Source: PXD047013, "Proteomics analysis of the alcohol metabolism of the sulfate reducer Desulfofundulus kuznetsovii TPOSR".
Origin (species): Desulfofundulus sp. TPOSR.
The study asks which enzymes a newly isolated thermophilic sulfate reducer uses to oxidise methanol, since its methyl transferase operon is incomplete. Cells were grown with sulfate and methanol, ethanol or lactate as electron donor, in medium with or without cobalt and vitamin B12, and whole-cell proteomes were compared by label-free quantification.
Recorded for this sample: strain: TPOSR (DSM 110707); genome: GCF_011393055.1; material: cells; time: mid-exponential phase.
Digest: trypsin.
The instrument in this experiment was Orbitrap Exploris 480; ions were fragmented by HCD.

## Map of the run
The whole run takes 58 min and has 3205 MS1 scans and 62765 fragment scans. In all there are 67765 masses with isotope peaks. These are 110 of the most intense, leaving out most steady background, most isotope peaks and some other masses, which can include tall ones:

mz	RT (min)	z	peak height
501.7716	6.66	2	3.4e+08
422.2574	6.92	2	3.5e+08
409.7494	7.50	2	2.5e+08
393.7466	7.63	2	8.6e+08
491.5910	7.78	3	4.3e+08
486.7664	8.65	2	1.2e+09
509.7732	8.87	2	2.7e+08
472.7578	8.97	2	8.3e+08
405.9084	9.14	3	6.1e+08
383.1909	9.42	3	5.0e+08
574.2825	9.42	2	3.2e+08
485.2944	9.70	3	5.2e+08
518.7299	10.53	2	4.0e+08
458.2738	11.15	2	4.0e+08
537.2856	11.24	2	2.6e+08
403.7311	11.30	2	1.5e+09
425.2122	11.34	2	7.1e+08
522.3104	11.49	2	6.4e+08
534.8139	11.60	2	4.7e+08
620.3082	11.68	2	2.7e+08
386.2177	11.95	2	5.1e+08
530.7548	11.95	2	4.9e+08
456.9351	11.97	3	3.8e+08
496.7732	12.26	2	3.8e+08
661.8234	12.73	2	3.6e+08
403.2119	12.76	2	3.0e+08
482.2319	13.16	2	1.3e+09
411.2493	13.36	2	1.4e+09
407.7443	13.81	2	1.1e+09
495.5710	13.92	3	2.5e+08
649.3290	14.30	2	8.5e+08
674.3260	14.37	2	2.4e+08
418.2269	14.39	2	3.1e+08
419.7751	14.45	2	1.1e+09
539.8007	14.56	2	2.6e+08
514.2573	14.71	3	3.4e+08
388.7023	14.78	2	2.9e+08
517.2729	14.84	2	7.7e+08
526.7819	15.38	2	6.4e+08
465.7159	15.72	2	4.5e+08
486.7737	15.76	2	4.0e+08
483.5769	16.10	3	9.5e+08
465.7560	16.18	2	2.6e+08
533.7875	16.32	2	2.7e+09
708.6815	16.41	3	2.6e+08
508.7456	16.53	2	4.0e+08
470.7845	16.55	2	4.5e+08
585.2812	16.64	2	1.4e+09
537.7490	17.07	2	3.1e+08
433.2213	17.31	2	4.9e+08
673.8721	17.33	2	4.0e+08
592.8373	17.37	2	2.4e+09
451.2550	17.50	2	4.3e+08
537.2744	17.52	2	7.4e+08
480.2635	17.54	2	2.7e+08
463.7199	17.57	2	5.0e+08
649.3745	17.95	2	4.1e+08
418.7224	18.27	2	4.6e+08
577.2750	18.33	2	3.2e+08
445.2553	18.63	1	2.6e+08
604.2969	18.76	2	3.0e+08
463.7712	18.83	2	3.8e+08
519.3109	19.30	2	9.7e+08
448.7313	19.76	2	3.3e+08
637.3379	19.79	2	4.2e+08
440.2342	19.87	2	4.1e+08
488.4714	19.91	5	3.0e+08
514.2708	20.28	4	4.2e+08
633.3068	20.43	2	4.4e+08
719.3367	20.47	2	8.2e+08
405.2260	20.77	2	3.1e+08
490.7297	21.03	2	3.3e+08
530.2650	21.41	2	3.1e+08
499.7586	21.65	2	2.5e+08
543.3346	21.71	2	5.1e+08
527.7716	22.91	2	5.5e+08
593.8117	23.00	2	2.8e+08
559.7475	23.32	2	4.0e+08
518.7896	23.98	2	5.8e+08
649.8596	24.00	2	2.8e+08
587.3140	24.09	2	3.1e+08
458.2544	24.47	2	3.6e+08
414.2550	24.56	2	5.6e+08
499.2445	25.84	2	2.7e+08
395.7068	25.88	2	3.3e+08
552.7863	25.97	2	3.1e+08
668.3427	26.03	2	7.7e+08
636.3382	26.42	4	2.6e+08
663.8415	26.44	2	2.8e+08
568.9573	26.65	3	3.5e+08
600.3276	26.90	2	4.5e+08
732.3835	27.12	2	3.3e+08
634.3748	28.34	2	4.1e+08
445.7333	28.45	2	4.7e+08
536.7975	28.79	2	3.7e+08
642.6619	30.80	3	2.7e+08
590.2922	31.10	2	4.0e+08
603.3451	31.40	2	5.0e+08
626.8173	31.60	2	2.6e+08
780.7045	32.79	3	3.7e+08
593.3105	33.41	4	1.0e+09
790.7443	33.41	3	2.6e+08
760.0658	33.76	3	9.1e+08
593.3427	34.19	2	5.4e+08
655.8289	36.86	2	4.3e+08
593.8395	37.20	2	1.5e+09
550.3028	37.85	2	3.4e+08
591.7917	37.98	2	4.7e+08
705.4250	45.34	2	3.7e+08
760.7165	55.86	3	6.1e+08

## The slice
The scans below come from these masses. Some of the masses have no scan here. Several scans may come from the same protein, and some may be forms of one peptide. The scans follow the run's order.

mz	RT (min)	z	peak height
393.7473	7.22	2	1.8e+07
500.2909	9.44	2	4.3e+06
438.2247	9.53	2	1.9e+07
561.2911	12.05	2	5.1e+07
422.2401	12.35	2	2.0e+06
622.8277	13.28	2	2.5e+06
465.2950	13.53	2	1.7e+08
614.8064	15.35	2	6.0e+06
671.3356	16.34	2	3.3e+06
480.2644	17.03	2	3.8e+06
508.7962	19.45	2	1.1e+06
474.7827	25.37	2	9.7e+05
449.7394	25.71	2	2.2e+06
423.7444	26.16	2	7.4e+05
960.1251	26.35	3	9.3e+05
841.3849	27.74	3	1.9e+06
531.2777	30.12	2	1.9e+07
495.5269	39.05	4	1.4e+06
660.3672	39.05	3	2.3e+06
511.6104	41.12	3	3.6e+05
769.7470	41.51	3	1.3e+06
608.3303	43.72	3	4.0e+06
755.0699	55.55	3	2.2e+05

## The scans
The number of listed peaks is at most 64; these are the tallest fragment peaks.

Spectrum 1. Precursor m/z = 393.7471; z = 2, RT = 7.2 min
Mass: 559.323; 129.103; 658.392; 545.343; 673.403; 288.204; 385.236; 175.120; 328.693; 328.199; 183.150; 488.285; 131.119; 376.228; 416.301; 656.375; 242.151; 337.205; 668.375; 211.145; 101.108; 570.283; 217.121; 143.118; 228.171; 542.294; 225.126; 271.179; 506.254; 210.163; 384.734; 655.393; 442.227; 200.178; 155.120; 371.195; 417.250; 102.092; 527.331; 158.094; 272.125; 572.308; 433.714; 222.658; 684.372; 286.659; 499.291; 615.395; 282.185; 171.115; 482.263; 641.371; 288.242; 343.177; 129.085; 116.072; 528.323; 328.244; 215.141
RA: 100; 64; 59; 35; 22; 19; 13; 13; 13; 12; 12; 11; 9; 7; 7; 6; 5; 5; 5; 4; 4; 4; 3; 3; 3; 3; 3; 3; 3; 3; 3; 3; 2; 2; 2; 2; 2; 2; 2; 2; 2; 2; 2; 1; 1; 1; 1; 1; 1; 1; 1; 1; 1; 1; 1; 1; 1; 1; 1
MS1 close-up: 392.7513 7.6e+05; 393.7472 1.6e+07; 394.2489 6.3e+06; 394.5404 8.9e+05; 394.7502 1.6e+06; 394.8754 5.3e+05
Best match: KVAAEIR
Match probability: 99%
Alternatives: none
Identified fragments:
101.108,a1
143.118,internal VA-28
158.094,y1-17
171.115,internal VA
175.120,y1
200.178,a2
210.163,b2-18
211.145,b2-17
228.171,b2
242.151,internal VAA
271.179,y2-17
272.125,internal AAE
282.185,b3-17
288.204,y2
371.195,internal VAAE
385.236,precursor-17^2+
417.250,y3
482.263,b5-17
488.285,y4
499.291,b5
542.294,y5-17
559.323,y5
641.371,y6-17
658.392,y6

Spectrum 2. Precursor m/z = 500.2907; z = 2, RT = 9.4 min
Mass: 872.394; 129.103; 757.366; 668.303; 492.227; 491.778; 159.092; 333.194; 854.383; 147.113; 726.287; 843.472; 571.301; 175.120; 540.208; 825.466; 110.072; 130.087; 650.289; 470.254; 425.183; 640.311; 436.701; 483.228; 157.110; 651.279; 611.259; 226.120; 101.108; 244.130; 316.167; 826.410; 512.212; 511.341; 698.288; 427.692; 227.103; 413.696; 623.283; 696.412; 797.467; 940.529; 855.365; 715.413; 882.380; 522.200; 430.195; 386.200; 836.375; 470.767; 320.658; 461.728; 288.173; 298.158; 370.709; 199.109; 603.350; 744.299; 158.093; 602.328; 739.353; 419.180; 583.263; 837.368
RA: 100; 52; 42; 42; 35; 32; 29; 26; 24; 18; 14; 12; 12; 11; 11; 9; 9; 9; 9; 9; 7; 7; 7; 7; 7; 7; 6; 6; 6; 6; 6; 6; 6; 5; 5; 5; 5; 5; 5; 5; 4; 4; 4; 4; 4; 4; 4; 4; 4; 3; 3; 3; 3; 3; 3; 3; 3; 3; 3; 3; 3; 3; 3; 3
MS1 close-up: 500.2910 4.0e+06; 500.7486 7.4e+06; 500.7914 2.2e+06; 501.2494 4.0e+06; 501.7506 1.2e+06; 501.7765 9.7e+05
Best match: RQLLGQER
Match probability: 90%
Alternatives: none
Identified fragments:
157.110,y1-18
158.093,y1-17
175.120,y1
491.778,precursor-17^2+
511.341,b4
602.328,y5
696.412,b6
715.413,y6
797.467,a7
825.466,b7
843.472,y7

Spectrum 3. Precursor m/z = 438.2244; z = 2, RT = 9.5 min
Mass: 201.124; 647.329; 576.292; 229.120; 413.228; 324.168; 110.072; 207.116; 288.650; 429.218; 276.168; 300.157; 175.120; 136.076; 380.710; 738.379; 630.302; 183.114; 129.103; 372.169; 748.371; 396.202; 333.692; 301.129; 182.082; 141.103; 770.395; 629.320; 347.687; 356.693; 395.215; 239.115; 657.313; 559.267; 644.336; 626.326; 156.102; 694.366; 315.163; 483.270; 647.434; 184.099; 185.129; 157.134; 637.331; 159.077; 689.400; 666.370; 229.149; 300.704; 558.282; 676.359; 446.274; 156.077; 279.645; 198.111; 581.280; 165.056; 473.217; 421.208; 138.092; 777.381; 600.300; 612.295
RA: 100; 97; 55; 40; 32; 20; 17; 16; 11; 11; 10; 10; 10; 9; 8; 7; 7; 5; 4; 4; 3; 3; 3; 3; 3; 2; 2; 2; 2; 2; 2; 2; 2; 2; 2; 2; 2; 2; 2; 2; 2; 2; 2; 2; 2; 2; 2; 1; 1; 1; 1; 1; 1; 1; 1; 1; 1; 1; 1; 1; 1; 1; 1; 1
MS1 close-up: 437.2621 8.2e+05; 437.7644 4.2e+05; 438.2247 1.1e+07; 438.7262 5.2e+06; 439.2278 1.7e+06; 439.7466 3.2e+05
Best match: DLAYHTR
Match probability: 99%
Alternatives: none
Identified fragments:
110.072,Imm-H
136.076,Imm-Y
157.134,internal LA-28
175.120,y1
185.129,internal LA
201.124,a2
229.120,b2
239.115,internal HT
276.168,y2
279.645,y4-18^2+
288.650,y4^2+
300.157,b3
301.129,internal YH
315.163,y5-18^2+
324.168,y5^2+
372.169,internal AYH
380.710,y6^2+
395.215,y3-18
396.202,y3-17
413.228,y3
429.218,precursor-18^2+
473.217,internal AYHT
558.282,y4-18
559.267,y4-17
576.292,y4
629.320,y5-18
630.302,y5-17
647.329,y5

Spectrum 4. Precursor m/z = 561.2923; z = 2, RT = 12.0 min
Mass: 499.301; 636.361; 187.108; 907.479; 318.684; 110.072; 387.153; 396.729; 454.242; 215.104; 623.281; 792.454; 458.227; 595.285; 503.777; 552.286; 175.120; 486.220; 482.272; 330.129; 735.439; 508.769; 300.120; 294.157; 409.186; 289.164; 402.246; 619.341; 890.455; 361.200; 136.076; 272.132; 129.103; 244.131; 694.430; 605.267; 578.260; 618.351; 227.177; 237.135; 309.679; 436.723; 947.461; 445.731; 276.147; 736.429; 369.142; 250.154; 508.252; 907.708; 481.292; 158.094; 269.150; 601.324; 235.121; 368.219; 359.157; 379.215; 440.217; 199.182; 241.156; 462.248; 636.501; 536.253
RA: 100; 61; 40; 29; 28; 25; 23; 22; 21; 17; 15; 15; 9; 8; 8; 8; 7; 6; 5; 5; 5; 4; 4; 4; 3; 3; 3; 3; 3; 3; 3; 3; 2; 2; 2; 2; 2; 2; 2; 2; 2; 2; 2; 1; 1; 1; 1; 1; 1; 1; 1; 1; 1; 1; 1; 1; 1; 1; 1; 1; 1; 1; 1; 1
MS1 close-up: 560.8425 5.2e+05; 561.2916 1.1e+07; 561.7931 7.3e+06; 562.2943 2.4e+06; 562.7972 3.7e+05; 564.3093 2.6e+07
Best match: DVDGVHPINR
Match probability: 99%
Alternatives: none
Identified fragments:
110.072,Imm-H
158.094,y1-17
175.120,y1
187.108,a2
215.104,b2
235.121,internal HP
237.135,internal VH
289.164,y2
294.157,internal GVH
318.684,y5^2+
330.129,b3
359.157,a4
368.219,y6^2+
369.142,b4-18
387.153,b4
396.729,y7^2+
402.246,y3
409.186,internal DGVH
445.731,y8-17^2+
454.242,y8^2+
458.227,a5
462.248,internal HPIN
481.292,y4-18
482.272,y4-17
486.220,b5
499.301,y4
503.777,y9^2+
552.286,precursor-18^2+
595.285,a6
605.267,b6-18
623.281,b6
636.361,y5
792.454,y7
890.455,y8-17
907.479,y8
947.461,b9

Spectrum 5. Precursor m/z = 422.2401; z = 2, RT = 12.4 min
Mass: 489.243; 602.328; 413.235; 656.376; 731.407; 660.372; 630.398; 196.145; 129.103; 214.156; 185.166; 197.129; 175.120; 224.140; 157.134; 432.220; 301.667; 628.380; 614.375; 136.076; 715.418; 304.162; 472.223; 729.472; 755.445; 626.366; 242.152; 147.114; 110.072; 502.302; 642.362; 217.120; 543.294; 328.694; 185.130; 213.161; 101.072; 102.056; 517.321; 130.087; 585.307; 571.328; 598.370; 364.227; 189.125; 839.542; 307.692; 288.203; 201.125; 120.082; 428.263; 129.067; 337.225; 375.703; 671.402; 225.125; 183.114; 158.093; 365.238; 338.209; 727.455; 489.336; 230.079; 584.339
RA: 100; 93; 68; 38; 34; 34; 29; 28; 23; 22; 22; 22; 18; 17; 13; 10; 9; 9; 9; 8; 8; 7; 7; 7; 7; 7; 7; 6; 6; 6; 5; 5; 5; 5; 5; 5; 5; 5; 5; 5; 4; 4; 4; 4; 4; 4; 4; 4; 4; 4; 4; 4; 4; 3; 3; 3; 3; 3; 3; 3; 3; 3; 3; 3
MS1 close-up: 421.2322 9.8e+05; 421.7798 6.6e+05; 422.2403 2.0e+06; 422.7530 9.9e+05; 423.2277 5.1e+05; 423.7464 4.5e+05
Compared with scan 2, the neutral mass is about 156.10 Da lighter. The peaks in common include that scan's y1, y5 and y6.
Best match: QLLGQER
Match probability: 99%
Alternatives: none
Identified fragments:
101.072,a1
102.056,Imm-E
158.093,y1-17
175.120,y1
214.156,a2
224.140,b2-18
225.125,b2-17
242.152,b2
301.667,y5^2+
304.162,y2
337.225,b3-18
338.209,b3-17
413.235,precursor-18^2+
432.220,y3
489.243,y4
585.307,y5-17
602.328,y5
715.418,y6

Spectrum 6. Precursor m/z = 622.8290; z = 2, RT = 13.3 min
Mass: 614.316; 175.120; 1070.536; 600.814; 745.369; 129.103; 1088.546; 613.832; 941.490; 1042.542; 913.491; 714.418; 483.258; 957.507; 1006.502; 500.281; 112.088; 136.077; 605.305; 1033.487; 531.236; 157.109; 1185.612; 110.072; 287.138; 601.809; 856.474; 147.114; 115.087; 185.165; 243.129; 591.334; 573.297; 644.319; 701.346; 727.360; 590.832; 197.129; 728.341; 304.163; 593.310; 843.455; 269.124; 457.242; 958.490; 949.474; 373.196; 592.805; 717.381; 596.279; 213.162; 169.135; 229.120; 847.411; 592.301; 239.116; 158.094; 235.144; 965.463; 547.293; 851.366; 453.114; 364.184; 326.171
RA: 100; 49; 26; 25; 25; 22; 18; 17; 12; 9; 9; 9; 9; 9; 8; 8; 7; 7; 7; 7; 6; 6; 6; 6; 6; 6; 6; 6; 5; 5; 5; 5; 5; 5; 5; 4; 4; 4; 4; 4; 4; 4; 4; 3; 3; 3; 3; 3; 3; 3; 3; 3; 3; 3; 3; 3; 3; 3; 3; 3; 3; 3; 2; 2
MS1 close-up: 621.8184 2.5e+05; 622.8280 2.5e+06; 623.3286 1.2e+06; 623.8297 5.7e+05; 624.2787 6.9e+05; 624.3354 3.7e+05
Best match: RMNELTPVER
Match probability: 99%
Alternatives: none
Identified fragments:
112.088,Imm-R-17
157.109,y1-18
158.094,y1-17
169.135,internal PV-28
175.120,y1
197.129,internal PV
229.120,internal VE
287.138,y2-17
304.163,y2
326.171,internal PVE
364.184,b6-18^2+
483.258,y4-17
500.281,y4
531.236,b4
614.316,precursor-17^2+
644.319,b5
714.418,y6
727.360,b6-18
728.341,b6-17
745.369,b6
843.455,y7
913.491,a8
941.490,b8
957.507,y8
1042.542,a9
1070.536,b9
1088.546,y9

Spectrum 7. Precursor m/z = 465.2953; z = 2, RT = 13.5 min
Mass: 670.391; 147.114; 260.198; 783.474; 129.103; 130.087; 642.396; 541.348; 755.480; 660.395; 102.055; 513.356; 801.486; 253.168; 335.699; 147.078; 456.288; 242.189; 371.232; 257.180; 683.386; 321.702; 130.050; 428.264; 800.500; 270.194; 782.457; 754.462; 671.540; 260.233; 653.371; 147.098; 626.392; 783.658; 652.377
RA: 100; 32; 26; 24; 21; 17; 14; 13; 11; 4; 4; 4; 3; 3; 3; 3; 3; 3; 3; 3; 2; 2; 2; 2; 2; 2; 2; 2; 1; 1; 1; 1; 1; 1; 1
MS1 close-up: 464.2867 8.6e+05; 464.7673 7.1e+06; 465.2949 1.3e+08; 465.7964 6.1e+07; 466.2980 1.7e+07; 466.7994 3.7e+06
Best match: LRTGIEIK
Match probability: 98%
Alternatives: none
Identified fragments:
102.055,Imm-E
129.103,y1-18
130.087,y1-17
147.114,y1
242.189,y2-18
253.168,b2-17
260.198,y2
270.194,b2
335.699,b6^2+
371.232,y3-18
428.264,b4
456.288,precursor-18^2+
513.356,a5
541.348,b5
642.396,a6
652.377,b6-18
653.371,b6-17
660.395,y6
670.391,b6
755.480,a7
783.474,b7

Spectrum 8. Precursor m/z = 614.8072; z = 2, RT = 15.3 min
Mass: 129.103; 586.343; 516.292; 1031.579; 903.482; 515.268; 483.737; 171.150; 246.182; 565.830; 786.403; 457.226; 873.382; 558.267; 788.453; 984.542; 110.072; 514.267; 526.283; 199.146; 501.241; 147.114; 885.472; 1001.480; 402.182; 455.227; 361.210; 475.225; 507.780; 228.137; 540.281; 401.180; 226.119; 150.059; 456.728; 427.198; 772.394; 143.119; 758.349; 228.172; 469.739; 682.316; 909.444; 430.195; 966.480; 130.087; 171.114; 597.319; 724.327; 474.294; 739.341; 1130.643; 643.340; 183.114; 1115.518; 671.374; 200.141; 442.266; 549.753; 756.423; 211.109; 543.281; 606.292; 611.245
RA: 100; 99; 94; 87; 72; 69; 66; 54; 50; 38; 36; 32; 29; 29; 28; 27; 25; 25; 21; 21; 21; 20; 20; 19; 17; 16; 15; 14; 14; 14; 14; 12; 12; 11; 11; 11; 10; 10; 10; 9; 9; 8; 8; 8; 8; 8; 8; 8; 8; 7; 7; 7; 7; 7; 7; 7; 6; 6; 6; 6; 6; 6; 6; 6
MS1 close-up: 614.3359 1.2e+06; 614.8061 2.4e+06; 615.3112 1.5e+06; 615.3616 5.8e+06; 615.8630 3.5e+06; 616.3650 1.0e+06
Best match: LNKDDSVHGIM
Match probability: 99%
Alternatives: none
Identified fragments:
110.072,Imm-H
150.059,y1
200.141,a2
211.109,b2-17
228.137,b2
455.227,b8^2+
457.226,y4
475.225,b9-17^2+
483.737,b9^2+
501.241,y9^2+
540.281,b10^2+
549.753,y10-17^2+
558.267,y10^2+
606.292,precursor-17^2+
758.349,y7
772.394,b7
873.382,y8
909.444,b8
966.480,b9
1001.480,y9
1115.518,y10

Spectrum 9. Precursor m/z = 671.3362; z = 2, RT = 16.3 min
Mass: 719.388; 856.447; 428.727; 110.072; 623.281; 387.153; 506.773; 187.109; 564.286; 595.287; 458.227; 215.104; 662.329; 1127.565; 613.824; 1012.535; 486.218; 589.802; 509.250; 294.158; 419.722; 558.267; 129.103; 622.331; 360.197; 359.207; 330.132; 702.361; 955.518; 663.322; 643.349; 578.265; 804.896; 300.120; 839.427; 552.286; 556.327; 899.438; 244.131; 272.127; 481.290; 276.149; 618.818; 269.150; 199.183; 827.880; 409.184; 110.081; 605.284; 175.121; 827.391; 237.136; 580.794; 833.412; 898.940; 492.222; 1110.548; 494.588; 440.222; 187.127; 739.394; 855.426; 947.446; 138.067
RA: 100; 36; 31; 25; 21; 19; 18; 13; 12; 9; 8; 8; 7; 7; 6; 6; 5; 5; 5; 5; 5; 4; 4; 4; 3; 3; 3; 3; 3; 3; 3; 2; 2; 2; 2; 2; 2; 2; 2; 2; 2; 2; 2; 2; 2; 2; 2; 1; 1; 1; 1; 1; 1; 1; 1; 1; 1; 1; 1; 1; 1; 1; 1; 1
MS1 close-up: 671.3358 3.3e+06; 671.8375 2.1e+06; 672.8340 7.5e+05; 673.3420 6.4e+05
Compared with scan 4, the neutral mass is about 220.09 Da heavier. The peaks in common include scan 4's b2, b3, b4, b5 and b6. Shifted by that mass, divided by the ion's charge: scan 4's y2 to 509.250 (y4 here), y3 to 622.331 (y5 here), y4 to 719.388 (y6 here), y5 to 856.447 (y7 here), y5^2+ to 428.727 (y7^2+ here).
Best match: DVDGVHPINRGY
Match probability: 99%
Alternatives: none
Identified fragments:
110.072,Imm-H
187.109,a2
215.104,b2
237.136,internal VH
272.127,internal VDG
294.158,internal GVH
330.132,b3
360.197,y6^2+
387.153,b4
409.184,internal DGVH
428.727,y7^2+
458.227,a5
481.290,internal PINR
486.218,b5
492.222,y4-17
506.773,y9^2+
509.250,y4
552.286,b10^2+
564.286,y10^2+
580.794,b11^2+
595.287,a6
613.824,y11^2+
622.331,y5
623.281,b6
662.329,precursor-18^2+
702.361,y6-17
719.388,y6
833.412,b8
839.427,y7-17
856.447,y7
955.518,y8
1012.535,y9
1110.548,y10-17
1127.565,y10

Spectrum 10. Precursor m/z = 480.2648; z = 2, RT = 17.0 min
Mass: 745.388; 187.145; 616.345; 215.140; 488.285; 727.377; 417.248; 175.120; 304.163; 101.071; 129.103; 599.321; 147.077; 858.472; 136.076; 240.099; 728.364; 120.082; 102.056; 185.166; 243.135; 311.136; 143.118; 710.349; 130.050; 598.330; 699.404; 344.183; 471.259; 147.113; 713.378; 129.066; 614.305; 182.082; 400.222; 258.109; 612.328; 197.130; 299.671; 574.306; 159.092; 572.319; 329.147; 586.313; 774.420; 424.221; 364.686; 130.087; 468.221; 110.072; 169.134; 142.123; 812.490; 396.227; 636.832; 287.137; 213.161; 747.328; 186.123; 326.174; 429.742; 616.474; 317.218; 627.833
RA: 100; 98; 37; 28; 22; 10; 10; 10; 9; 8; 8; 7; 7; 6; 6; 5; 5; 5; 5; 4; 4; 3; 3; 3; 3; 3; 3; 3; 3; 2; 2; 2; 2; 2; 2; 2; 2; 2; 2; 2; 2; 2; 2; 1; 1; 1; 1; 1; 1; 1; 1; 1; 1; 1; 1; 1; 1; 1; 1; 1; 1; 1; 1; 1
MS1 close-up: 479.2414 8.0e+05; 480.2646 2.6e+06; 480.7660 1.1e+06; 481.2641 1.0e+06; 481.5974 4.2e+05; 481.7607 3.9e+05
Best match: TLEQAIER
Match probability: 80%
Alternatives: TIEQAIER, 20%
Identified fragments for the first candidate:
101.071,Imm-Q
102.056,Imm-E
175.120,y1
187.145,a2
197.130,b2-18
215.140,b2
240.099,internal EQ-18
243.135,internal LE
258.109,internal EQ
287.137,y2-17
299.671,y5-18^2+
304.163,y2
311.136,internal EQA-18
326.174,b3-18
329.147,internal EQA
344.183,b3
364.686,y6-17^2+
400.222,y3-17
417.248,y3
429.742,y7^2+
471.259,precursor-18^2+
488.285,y4
598.330,y5-18
599.321,y5-17
616.345,y5
727.377,y6-18
728.364,y6-17
745.388,y6
858.472,y7

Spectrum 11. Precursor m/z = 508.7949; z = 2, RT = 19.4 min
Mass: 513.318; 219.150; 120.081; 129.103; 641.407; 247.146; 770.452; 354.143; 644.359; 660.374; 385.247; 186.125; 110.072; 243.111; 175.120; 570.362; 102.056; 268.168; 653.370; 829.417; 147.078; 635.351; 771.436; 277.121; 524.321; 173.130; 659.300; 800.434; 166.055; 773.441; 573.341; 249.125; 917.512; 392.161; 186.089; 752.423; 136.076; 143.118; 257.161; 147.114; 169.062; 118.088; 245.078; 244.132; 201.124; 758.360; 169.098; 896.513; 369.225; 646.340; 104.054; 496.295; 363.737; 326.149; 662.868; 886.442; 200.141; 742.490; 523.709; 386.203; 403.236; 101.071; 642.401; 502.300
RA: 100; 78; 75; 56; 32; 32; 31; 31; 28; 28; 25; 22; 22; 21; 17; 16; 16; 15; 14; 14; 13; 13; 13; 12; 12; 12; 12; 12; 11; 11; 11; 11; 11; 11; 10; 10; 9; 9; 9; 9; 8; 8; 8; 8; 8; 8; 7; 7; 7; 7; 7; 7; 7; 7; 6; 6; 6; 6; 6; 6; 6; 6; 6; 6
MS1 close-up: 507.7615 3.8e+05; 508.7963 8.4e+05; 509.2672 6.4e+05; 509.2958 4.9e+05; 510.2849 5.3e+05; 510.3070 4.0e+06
Best match: VFEAGKPAVV
Match probability: 99%
Alternatives: none
Identified fragments:
102.056,Imm-E
118.088,y1
120.081,Imm-F
219.150,a2
247.146,b2
257.161,internal AGK
268.168,internal PAV
385.247,y4
570.362,y6
641.407,y7
752.423,y8-18
770.452,y8
800.434,b8
917.512,y9

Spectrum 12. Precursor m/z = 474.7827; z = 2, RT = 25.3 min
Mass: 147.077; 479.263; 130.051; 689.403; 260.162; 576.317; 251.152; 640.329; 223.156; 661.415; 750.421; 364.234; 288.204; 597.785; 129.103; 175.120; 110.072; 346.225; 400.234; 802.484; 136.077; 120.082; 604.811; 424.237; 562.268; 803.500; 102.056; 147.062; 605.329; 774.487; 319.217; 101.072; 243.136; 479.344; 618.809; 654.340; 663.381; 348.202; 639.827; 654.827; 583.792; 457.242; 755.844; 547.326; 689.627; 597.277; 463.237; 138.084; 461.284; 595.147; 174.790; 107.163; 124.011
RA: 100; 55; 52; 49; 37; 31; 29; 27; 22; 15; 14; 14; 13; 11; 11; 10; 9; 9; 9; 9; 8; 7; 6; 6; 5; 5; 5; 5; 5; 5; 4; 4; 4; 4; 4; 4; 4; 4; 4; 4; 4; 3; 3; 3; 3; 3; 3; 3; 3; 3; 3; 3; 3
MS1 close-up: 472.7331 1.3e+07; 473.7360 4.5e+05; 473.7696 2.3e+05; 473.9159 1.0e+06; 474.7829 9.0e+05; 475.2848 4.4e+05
Best match: HIIDPIIQ
Match probability: 99%
Alternatives: none
Identified fragments:
101.072,Imm-Q
110.072,Imm-H
130.051,y1-17
147.077,y1
223.156,a2
243.136,y2-17
251.152,b2
260.162,y2
346.225,b3-18
364.234,b3
479.263,b4
576.317,b5
689.403,b6
774.487,a7
802.484,b7

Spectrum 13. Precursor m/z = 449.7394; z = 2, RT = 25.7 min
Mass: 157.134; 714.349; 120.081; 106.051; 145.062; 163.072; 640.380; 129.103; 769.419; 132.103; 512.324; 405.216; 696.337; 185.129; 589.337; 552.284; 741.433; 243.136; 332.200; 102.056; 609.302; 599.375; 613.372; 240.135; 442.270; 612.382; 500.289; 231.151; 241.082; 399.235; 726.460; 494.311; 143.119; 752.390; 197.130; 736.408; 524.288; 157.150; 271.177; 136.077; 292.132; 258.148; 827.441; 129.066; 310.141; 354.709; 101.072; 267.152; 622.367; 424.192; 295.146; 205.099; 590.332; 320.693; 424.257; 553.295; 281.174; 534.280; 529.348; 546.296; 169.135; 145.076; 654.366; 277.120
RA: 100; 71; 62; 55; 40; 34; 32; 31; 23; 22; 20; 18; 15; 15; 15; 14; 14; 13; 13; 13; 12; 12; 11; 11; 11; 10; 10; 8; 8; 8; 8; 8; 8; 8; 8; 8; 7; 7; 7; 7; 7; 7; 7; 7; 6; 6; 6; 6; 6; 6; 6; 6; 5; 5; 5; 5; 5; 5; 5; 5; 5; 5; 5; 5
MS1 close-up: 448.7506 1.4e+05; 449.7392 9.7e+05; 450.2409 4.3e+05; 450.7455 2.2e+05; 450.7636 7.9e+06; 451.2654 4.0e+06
Best match: ALLFSGFGS
Match probability: 95%
Alternatives: none
Identified fragments:
106.051,y1
120.081,Imm-F
145.062,y2-18
157.134,a2
163.072,y2
185.129,b2
205.099,internal GF
292.132,y3-18
310.141,y3
405.216,internal LFSG
589.337,b6
696.337,y7-18
714.349,y7
736.408,b7
827.441,y8

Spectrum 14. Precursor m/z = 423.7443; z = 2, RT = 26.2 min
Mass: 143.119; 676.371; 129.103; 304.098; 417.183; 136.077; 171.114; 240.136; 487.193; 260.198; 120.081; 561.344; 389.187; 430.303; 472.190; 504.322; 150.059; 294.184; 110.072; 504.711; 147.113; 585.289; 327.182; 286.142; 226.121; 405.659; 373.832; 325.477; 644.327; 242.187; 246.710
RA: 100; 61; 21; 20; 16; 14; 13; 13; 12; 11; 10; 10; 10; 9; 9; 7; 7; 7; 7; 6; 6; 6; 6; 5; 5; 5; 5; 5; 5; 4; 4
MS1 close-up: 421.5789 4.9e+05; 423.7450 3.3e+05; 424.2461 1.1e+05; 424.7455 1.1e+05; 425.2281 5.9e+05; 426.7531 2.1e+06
Best match: GIDMGIIK
Match probability: 98%
Alternatives: none
Identified fragments:
129.103,y1-18
143.119,a2
147.113,y1
171.114,b2
242.187,y2-18
260.198,y2
286.142,b3
304.098,internal DMG
389.187,a4
417.183,b4
430.303,y4
561.344,y5
676.371,y6

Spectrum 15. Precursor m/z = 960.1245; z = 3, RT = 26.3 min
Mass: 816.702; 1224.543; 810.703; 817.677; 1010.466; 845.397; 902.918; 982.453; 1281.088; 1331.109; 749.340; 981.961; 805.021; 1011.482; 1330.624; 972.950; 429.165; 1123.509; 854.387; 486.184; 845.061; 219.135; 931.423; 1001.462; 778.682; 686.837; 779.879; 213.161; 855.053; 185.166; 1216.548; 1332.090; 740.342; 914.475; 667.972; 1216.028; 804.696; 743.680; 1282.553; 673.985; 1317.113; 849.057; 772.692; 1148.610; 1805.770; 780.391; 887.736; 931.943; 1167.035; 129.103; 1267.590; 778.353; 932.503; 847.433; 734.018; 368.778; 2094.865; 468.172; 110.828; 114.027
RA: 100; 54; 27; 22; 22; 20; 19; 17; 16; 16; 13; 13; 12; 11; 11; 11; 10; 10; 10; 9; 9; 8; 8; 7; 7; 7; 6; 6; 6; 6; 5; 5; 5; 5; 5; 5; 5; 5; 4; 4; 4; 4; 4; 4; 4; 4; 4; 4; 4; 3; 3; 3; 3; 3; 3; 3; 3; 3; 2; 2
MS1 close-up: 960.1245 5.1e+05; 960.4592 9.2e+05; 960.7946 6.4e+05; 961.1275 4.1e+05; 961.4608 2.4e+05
Best match: SIRETVNNPHSHWMDGTGPESDIVIS
Match probability: 99%
Alternatives: none
Identified fragments:
219.135,y2
429.165,internal PESD
686.837,b12^2+
779.879,b13^2+
845.397,b14^2+
902.918,b15^2+
914.475,b8
931.423,b16^2+
972.950,b17-18^2+
981.961,b17^2+
1001.462,b18-18^2+
1010.466,b18^2+
1123.509,b20^2+
1148.610,b10
1167.035,b21^2+
1216.028,b22-17^2+
1224.543,b22^2+
1281.088,b23^2+
1330.624,b24^2+
1331.109,y24-17^2+

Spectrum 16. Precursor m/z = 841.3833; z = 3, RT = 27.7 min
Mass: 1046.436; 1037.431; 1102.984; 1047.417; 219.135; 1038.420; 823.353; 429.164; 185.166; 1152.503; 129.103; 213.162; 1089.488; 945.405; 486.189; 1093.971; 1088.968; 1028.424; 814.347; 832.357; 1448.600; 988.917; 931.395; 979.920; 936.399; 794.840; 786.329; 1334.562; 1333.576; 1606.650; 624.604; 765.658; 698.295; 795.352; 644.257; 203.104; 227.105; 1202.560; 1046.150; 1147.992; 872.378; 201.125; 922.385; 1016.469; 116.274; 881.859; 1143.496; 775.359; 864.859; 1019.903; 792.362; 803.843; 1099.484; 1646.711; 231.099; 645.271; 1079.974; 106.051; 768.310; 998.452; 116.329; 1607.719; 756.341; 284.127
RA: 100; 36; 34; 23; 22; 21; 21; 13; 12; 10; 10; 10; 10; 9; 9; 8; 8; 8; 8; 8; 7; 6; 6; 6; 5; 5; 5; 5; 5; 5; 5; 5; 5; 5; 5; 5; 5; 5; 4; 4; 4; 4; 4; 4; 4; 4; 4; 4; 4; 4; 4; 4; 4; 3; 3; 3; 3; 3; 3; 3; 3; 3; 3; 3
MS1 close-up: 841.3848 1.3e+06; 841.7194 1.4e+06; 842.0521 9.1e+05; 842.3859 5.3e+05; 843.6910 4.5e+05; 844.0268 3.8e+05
Compared with scan 15, the neutral mass is about 356.22 Da lighter. Shared peaks include that scan's y2. Moved by the same mass, divided by the ion's charge: that scan's b17^2+ to 803.843 (b14^2+ here), b18^2+ to 832.357 (b15^2+ here), b20^2+ to 945.405 (b17^2+ here), b21^2+ to 988.917 (b18^2+ here), b22^2+ to 1046.436 (b19^2+ here).
Best match: ETVNNPHSHWMDGTGPESDIVIS
Match probability: 99%
Alternatives: none
Identified fragments:
106.051,y1
185.166,internal IV-28
201.125,y2-18
203.104,a2
213.162,internal IV
219.135,y2
227.105,internal PE
231.099,b2
284.127,internal GPE
429.164,internal PESD
792.362,b7
794.840,b14-18^2+
803.843,b14^2+
823.353,b15-18^2+
832.357,b15^2+
872.378,b16-17^2+
936.399,b17-18^2+
945.405,b17^2+
979.920,b18-18^2+
988.917,b18^2+
998.452,b9-18
1016.469,b9
1037.431,b19-18^2+
1046.436,b19^2+
1093.971,b20-18^2+
1102.984,b20^2+
1143.496,b21-18^2+
1152.503,b21^2+
1202.560,b10
1333.576,b11
1448.600,b12

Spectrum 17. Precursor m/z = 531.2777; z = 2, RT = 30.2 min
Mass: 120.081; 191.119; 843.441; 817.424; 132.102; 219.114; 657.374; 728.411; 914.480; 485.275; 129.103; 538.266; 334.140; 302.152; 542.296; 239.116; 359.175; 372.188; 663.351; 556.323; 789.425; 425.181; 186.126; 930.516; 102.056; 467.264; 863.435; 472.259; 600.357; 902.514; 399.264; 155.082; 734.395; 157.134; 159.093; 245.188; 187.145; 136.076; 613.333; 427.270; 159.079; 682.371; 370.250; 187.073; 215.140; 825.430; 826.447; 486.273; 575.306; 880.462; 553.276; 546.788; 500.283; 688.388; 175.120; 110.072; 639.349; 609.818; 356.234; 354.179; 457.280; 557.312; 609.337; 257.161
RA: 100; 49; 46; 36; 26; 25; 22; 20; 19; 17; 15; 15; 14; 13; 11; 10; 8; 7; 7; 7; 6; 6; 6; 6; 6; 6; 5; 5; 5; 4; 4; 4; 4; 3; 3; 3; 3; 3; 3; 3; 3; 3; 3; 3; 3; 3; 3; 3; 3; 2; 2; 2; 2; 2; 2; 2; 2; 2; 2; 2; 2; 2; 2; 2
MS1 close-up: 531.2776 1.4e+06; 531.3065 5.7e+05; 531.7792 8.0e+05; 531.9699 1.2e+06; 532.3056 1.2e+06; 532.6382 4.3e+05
Best match: FADAGKIGPW
Match probability: 99%
Alternatives: none
Identified fragments:
120.081,Imm-F
155.082,internal GP
159.079,internal AD-28
159.093,Imm-W
186.126,internal GK
187.073,internal AD
191.119,a2
219.114,b2
257.161,internal AGK
302.152,y2
334.140,b3
356.234,internal GKIG
359.175,y3
370.250,internal AGKI
372.188,b8-17^2+
472.259,y4
600.357,y5
657.374,y6
728.411,y7
825.430,y8-18
843.441,y8
914.480,y9

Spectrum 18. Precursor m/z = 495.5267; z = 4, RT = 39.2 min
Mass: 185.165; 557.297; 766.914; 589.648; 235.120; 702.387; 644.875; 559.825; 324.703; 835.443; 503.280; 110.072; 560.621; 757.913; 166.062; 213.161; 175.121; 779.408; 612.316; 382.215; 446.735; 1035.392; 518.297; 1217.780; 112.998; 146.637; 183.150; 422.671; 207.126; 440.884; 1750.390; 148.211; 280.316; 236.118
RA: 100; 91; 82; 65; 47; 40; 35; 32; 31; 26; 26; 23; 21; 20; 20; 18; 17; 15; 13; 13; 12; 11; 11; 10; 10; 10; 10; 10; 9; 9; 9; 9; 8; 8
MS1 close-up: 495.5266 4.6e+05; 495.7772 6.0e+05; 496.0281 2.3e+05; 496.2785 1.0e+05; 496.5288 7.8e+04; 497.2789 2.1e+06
Best match: VIPHEDGILLEDIFGRR
Match probability: 99%
Alternatives: none
Identified fragments:
110.072,Imm-H
175.121,y1
185.165,a2
207.126,internal PH-28
213.161,b2
235.120,internal PH
324.703,y5^2+
382.215,y6^2+
446.735,y7^2+
503.280,y8^2+
557.297,y14^3+
559.825,y9^2+
589.648,y15^3+
644.875,y11^2+
702.387,y12^2+
757.913,y13-18^2+
766.914,y13^2+
835.443,y14^2+

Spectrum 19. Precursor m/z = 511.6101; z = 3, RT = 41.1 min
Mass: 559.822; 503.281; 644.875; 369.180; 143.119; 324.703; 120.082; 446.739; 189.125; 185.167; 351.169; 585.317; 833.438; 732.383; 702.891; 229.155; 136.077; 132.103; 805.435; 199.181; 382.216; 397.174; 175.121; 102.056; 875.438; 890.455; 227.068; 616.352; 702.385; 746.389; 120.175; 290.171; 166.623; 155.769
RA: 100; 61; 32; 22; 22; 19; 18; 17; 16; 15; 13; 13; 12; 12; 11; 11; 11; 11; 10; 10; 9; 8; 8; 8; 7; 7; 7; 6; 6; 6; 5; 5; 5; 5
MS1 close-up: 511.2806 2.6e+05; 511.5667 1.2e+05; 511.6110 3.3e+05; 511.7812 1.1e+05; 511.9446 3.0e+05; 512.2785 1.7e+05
Against scan 18, this peptide measures about 446.27 Da lighter. The peaks in common include that scan's y1, y5^2+, y6^2+, y7^2+, y8^2+, y9^2+, y11^2+ and y12^2+.
Best match: EDGILLEDIFGRR
Match probability: 99%
Alternatives: none
Identified fragments:
102.056,a1
120.082,Imm-F
175.121,y1
227.068,b2-18
324.703,y5^2+
382.216,y6^2+
397.174,b4-18
446.739,y7^2+
503.281,y8^2+
559.822,y9^2+
644.875,y11^2+
702.385,y12^2+
746.389,y6-17
875.438,y7-17

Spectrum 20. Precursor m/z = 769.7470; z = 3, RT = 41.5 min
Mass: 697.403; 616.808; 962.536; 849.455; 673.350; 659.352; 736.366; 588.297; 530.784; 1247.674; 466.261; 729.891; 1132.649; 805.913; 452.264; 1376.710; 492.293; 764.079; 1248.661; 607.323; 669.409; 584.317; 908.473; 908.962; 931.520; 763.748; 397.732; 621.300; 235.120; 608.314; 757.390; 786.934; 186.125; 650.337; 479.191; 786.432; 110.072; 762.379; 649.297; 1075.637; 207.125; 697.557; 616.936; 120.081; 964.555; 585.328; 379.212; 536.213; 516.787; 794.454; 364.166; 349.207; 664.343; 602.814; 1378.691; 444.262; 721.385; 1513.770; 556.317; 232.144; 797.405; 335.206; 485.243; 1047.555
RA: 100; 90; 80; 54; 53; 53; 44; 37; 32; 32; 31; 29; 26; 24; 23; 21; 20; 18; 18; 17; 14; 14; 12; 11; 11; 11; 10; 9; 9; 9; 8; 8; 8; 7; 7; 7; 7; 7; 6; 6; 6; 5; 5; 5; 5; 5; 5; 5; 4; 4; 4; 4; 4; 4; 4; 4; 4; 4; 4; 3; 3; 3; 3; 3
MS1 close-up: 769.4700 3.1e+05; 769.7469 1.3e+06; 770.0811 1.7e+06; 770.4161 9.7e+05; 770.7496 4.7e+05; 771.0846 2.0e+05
Best match: NVDRVIPHEDGILLEDIFGR
Match probability: 99%
Alternatives: none
Identified fragments:
110.072,Imm-H
120.081,Imm-F
186.125,a2
207.125,internal PH-28
232.144,y2
235.120,internal PH
349.207,b6^2+
364.166,internal PHE
379.212,y3
397.732,b7^2+
466.261,b8^2+
479.191,internal PHED
485.243,b4
492.293,y4
530.784,b9^2+
536.213,internal PHEDG
584.317,b5
588.297,b10^2+
607.323,y5
616.808,b11^2+
649.297,internal PHEDGI
664.343,b12-18^2+
669.409,a6
673.350,b12^2+
697.403,b6
721.385,b13-17^2+
729.891,b13^2+
736.366,y6
757.390,y13^2+
763.748,precursor-18^3+
764.079,precursor-17^3+
786.432,b14^2+
786.934,b14^2+ isotope
794.454,b7
797.405,y14-17^2+
805.913,y14^2+
849.455,y7
908.473,b16^2+
931.520,b8
962.536,y8
1047.555,y18^2+
1132.649,y10
1247.674,y11
1376.710,y12
1513.770,y13

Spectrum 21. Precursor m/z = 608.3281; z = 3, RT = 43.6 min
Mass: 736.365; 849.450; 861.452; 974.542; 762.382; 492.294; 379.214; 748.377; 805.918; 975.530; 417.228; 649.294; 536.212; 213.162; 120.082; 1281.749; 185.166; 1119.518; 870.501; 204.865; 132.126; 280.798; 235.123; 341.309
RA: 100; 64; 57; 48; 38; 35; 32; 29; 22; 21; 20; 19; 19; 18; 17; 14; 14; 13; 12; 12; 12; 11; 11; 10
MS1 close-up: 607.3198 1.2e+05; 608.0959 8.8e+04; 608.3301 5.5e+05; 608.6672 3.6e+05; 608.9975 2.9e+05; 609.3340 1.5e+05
Compared with scan 20, this peptide measures about 484.26 Da lighter. The peaks in common include that scan's y3, y4, y6, y7 and y14^2+.
Best match: VIPHEDGILLEDIFGR
Match probability: 90%
Alternatives: none
Identified fragments:
120.082,Imm-F
185.166,a2
213.162,b2
235.123,internal PH
379.214,y3
492.294,y4
536.212,internal PHEDG
649.294,internal PHEDGI
736.365,y6
748.377,b7
805.918,y14^2+
849.450,y7
861.452,b8
974.542,b9

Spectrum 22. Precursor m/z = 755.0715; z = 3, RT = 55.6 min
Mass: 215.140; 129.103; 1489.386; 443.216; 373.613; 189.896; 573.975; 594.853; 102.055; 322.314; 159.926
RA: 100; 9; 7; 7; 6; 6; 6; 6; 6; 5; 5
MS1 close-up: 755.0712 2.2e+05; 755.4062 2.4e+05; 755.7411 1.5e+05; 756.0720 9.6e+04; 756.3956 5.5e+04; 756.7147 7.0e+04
Best match: TLLTIINARDRYTFGHSER
Match probability: 60%
Alternatives: something unlisted, 40%
Identified fragments:
102.055,Imm-E
215.140,b2

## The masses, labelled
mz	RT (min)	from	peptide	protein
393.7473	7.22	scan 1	KVAAEIR	folD
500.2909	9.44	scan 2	RQLLGQER	mcsB
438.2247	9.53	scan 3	DLAYHTR	folD
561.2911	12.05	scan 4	DVDGVHPINR	folD
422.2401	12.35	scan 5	QLLGQER	mcsB
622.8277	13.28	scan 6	RMNELTPVER	mcsB
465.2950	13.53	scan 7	LRTGIEIK	folD
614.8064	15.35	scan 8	LNKDDSVHGIM	folD
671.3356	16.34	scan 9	DVDGVHPINRGY	folD
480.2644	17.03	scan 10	TLEQAIER (I or L uncertain)	ribH
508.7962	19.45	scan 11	VFEAGKPAVV	S-layer homology domain-containing protein (A0A1M6LQ64)
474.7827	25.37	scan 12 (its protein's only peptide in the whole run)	HIIDPIIQ	Large subunit ribosomal protein L7A (A0A1M6LZF7) (rests on one peptide)
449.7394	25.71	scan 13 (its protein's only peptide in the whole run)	ALLFSGFGS	Uncharacterized protein (A0A6N7IQF1) (rests on one peptide)
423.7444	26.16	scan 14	GIDMGIIK	mcsB
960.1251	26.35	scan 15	SIRETVNNPHSHWMDGTGPESDIVIS	mcsB
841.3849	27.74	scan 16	ETVNNPHSHWMDGTGPESDIVIS	mcsB
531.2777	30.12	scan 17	FADAGKIGPW	S-layer homology domain-containing protein (A0A1M6LQ64)
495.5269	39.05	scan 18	VIPHEDGILLEDIFGRR	Predicted RNA-binding protein (A0A1M6C2Q7)
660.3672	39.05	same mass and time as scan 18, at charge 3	VIPHEDGILLEDIFGRR	Predicted RNA-binding protein (A0A1M6C2Q7)
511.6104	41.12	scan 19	EDGILLEDIFGRR	Predicted RNA-binding protein (A0A1M6C2Q7)
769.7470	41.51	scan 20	NVDRVIPHEDGILLEDIFGR	Predicted RNA-binding protein (A0A1M6C2Q7)
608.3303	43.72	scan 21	VIPHEDGILLEDIFGR	Predicted RNA-binding protein (A0A1M6C2Q7)
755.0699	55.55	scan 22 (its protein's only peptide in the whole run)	TLLTIINARDRYTFGHSER (uncertain)	Diguanylate cyclase (GGDEF) domain-containing protein/HDIG domain-containing protein (A0A1M6AMY1), if the peptide is right (rests on one peptide)

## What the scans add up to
- Scans 1, 3, 4, 7, 8 and 9: 6 peptides of Bifunctional protein FolD (folD, A0A1M6I5N1, Desulfofundulus thermosubterraneus). These scans cover residues 10-16, 85-95, 118-129, 150-157 and 194-200 of its 283 residues.
- Scans 2, 5, 6, 14, 15 and 16: 6 peptides of Protein-arginine kinase (mcsB, A0A1M6JZ25, Desulfofundulus thermosubterraneus). These scans cover residues 2-27, 77-86, 247-254 and 300-307 of its 357 residues.
- Scans 11 and 17: 2 peptides of S-layer homology domain-containing protein (SAMN02745219_03213, A0A1M6LQ64, Desulfofundulus thermosubterraneus). These scans cover residues 470-479 and 744-753 of its 800 residues.
- Scans 18, 19, 20 and 21: 4 peptides of Predicted RNA-binding protein (SAMN02745219_00572, A0A1M6C2Q7, Desulfofundulus thermosubterraneus). These scans cover residues 20-40 of its 63 residues.